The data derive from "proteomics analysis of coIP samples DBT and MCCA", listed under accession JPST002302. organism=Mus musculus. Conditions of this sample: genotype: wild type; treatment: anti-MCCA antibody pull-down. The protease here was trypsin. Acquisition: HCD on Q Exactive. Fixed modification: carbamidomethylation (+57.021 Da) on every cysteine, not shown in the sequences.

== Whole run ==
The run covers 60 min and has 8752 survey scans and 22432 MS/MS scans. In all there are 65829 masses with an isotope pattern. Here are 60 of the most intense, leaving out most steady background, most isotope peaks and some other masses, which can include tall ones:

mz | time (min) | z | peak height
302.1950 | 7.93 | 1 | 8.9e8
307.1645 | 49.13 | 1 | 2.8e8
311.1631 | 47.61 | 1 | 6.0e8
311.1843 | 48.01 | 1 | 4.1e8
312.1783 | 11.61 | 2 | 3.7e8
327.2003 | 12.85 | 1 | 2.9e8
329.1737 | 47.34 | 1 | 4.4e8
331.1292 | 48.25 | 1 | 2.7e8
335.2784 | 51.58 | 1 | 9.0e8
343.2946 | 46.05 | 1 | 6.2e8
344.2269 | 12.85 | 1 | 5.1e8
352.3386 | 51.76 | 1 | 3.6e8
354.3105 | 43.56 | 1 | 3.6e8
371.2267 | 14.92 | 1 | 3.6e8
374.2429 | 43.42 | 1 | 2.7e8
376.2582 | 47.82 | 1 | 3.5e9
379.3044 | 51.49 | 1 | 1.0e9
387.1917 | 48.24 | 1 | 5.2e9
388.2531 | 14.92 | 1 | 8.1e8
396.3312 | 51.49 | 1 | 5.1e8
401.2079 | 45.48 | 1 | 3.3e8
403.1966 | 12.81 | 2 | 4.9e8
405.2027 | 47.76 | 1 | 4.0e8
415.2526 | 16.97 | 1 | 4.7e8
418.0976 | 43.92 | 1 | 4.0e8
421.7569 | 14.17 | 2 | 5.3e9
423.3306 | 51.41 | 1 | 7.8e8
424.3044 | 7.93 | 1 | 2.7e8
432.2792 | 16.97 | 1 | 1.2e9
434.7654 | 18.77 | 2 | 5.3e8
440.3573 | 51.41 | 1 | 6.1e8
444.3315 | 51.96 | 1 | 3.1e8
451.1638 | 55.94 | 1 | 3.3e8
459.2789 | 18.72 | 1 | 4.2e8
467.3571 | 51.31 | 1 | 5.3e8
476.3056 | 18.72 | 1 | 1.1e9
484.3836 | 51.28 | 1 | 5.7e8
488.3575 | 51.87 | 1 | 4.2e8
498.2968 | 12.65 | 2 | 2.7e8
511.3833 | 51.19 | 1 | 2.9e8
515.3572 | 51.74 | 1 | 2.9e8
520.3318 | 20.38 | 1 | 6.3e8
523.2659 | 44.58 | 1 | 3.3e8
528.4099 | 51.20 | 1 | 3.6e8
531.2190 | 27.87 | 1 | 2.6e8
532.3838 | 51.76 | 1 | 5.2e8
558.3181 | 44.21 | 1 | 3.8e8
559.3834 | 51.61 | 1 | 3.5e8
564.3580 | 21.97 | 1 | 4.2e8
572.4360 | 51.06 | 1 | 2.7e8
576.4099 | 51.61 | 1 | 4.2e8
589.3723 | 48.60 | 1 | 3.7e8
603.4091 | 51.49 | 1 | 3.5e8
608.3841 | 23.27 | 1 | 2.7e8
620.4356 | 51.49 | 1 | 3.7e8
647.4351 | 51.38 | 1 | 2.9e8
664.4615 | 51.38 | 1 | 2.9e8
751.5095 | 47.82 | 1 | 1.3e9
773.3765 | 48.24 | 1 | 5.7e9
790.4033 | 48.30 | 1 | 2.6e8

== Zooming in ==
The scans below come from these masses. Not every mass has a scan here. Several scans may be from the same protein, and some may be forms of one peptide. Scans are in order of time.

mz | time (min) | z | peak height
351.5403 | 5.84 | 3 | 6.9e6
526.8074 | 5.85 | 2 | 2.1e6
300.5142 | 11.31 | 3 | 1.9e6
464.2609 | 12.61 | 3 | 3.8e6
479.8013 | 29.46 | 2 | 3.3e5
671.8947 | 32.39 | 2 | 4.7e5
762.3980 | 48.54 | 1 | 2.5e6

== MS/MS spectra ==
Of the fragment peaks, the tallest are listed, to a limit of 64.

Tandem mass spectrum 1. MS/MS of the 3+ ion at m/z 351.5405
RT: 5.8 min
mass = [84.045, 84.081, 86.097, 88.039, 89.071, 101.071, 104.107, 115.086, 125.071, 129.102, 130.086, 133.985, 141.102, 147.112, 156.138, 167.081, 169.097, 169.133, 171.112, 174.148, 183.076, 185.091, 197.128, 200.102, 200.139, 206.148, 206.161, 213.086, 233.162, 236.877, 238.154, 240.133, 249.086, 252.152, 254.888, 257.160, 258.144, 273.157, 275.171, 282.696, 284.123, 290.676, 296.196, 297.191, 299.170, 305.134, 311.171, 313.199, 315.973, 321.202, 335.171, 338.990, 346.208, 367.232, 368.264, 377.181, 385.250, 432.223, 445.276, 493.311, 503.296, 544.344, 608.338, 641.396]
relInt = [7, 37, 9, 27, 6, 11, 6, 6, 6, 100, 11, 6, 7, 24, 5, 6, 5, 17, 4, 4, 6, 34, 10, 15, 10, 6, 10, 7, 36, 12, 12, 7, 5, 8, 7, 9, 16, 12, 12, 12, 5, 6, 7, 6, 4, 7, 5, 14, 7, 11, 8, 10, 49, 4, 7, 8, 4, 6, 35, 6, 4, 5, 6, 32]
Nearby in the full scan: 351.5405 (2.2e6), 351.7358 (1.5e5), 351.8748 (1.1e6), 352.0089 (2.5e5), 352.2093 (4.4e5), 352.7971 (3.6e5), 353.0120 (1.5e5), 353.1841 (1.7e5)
ID: DPAKPVVAQK
Estimated probability: 99%
From: CDGSH iron-sulfur domain-containing protein 3, mitochondrial (Cisd3, B1AR13)
Assignments:
* 129.102 = y1-H2O
* 346.208 = y3
* 84.081 = imm(K-NH3)
* 445.276 = y4
* 185.091 = a2
* 641.396 = y6
* 88.039 = a1
* 147.112 = y1
* 258.144 = y2-NH3
* 313.199 = y9^3
* 275.171 = y2
* 130.086 = y1-NH3
* 321.202 = y6^2
* 101.071 = imm(Q)
* 257.160 = y2-H2O
* 213.086 = b2
* 84.045 = imm(Q-NH3)
* 296.196 = internal PVV
* 608.338 = b6
* 493.311 = internal PAKPV
* 297.191 = internal PAK
* 284.123 = b3
* 544.344 = y5
* 367.232 = internal PVVA
* 385.250 = y7^2
* 299.170 = internal VAQ

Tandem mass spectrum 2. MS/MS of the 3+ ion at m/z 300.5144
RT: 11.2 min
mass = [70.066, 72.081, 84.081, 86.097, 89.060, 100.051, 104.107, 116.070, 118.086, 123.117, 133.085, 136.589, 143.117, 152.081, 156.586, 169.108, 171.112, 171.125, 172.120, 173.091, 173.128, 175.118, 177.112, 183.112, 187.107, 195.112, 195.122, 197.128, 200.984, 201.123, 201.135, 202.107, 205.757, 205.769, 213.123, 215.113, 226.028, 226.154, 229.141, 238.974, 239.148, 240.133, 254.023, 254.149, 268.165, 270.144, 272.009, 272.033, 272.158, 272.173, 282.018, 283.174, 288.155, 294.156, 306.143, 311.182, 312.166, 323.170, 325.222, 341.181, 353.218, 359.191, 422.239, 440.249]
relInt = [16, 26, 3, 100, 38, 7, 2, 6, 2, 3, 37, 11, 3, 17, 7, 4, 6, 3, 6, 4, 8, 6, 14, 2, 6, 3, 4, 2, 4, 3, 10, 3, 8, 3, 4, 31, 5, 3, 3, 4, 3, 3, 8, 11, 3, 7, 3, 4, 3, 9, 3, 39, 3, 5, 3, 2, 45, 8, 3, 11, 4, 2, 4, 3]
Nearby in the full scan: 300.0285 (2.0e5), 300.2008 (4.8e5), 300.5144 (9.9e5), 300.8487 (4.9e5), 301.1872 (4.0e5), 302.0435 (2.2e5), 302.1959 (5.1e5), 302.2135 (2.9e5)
ID: no confident match

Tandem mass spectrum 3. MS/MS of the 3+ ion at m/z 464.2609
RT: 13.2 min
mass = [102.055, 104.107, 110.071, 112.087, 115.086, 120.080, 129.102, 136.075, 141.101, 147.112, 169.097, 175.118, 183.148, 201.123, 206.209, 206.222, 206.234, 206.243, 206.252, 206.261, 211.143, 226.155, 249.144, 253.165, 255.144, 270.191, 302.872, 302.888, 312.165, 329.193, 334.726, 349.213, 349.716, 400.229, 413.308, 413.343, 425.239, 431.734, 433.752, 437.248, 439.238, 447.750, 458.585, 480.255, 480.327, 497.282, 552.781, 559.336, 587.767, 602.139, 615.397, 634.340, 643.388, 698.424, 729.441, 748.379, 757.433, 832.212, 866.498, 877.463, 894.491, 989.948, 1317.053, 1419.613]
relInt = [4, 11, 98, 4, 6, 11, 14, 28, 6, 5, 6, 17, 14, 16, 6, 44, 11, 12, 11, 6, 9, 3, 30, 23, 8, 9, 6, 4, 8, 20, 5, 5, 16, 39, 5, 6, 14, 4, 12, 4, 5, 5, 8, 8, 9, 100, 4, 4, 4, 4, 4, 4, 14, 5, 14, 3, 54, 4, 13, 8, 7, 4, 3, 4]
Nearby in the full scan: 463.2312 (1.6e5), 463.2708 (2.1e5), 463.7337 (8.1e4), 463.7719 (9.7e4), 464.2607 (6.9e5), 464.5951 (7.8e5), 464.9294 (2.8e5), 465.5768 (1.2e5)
ID: LRPLYNHPAGPR
Estimated probability: 99%
From: Mitochondrial pyruvate carrier 2 (Mpc2, Q9D023)
Assignments:
* 497.282 = y5
* 110.071 = imm(H)
* 757.433 = b6
* 400.229 = y4
* 249.144 = y5^2
* 136.075 = imm(Y)
* 253.165 = b2-NH3
* 329.193 = y3
* 175.118 = y1
* 183.148 = internal PL-CO
* 729.441 = a6
* 643.388 = b5
* 866.498 = a7
* 211.143 = internal PL
* 480.327 = b4
* 270.191 = b2
* 458.585 = prec-NH3^3
* 312.165 = y3-NH3
* 255.144 = y2-NH3
* 480.255 = y5-NH3
* 877.463 = b7-NH3
* 894.491 = b7
* 141.101 = internal PA-CO
* 169.097 = internal PA
* 447.750 = b7^2
* 439.238 = b7-NH3^2
* 552.781 = y10-NH3^2
* 615.397 = a5
* 112.087 = imm(R-NH3)
* 634.340 = y6
* 748.379 = y7

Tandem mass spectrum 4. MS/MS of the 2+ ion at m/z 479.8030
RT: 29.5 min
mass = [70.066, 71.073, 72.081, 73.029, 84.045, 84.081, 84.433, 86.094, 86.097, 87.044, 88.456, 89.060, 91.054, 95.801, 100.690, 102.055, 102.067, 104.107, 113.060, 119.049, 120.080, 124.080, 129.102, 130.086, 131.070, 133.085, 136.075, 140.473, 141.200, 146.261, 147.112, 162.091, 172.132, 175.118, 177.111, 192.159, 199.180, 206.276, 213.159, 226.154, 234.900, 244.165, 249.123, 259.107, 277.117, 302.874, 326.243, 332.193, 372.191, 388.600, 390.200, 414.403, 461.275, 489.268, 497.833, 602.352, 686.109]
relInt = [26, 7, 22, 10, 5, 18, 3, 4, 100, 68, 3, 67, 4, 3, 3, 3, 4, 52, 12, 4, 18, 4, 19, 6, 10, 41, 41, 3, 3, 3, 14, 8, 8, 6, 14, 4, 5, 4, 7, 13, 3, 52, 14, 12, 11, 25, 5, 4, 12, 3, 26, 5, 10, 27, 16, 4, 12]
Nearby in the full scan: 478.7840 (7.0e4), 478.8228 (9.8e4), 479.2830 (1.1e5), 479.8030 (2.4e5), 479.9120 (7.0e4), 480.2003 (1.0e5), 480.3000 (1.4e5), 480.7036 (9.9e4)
ID: (+26.02)-YSLVIIPK
Estimated probability: 90%
From: Mitochondrial pyruvate carrier 2 (Mpc2, Q9D023)
Assignments:
* 86.097 = imm(L/I)
* 244.165 = y2
* 136.075 = imm(Y)
* 489.268 = b4
* 70.066 = imm(P)
* 390.200 = b3
* 72.081 = imm(V)
* 129.102 = y1-H2O
* 84.081 = imm(K-NH3)
* 249.123 = a2
* 147.112 = y1
* 226.154 = y2-H2O
* 259.107 = b2-H2O
* 372.191 = b3-H2O
* 277.117 = b2
* 461.275 = a4
* 162.091 = a1
* 213.159 = internal LV
* 130.086 = y1-NH3
* 326.243 = internal LVI
* 602.352 = b5

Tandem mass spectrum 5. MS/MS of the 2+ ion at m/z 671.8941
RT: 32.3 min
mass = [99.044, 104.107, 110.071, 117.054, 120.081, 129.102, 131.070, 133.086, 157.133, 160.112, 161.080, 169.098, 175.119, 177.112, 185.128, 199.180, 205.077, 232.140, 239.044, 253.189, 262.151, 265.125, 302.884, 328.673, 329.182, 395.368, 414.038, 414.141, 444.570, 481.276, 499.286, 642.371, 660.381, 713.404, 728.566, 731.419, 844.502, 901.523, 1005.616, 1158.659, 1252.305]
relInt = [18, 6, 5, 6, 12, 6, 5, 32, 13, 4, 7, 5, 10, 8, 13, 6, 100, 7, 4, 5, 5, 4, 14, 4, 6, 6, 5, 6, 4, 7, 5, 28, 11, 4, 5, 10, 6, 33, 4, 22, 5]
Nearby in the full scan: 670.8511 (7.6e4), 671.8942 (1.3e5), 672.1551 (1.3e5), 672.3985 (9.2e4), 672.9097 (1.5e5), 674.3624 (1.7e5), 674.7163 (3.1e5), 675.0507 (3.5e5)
ID: IASGLGLAW(+15.99)IIGR
Estimated probability: 70%
Alternatives: something unlisted (30%)
From: Glutathione S-transferase 3, mitochondrial (Mgst3, Q9CPU4), if the peptide is right
Assignments:
* 901.523 = y8
* 1158.659 = y11
* 157.133 = a2
* 185.128 = b2
* 660.381 = y5
* 731.419 = y6
* 175.119 = y1
* 481.276 = b6-H2O
* 232.140 = y2
* 329.182 = b4
* 844.502 = y7
* 499.286 = b6

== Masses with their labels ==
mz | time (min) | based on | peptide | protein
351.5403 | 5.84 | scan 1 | DPAKPVVAQK | Cisd3
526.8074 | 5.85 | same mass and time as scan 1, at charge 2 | DPAKPVVAQK | Cisd3
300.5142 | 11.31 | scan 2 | unlabelled | -
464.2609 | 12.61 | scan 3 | LRPLYNHPAGPR | Mpc2
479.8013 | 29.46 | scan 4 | (+26.02)-YSLVIIPK | Mpc2
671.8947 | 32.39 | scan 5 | IASGLGLAW(+15.99)IIGR (uncertain) | Mgst3, if the peptide is right
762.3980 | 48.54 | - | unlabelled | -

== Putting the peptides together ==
- Scans 3 and 4: 2 peptides of Mitochondrial pyruvate carrier 2 (Mpc2, Q9D023). These scans cover residues 28-39 and 85-92 of its 127 residues.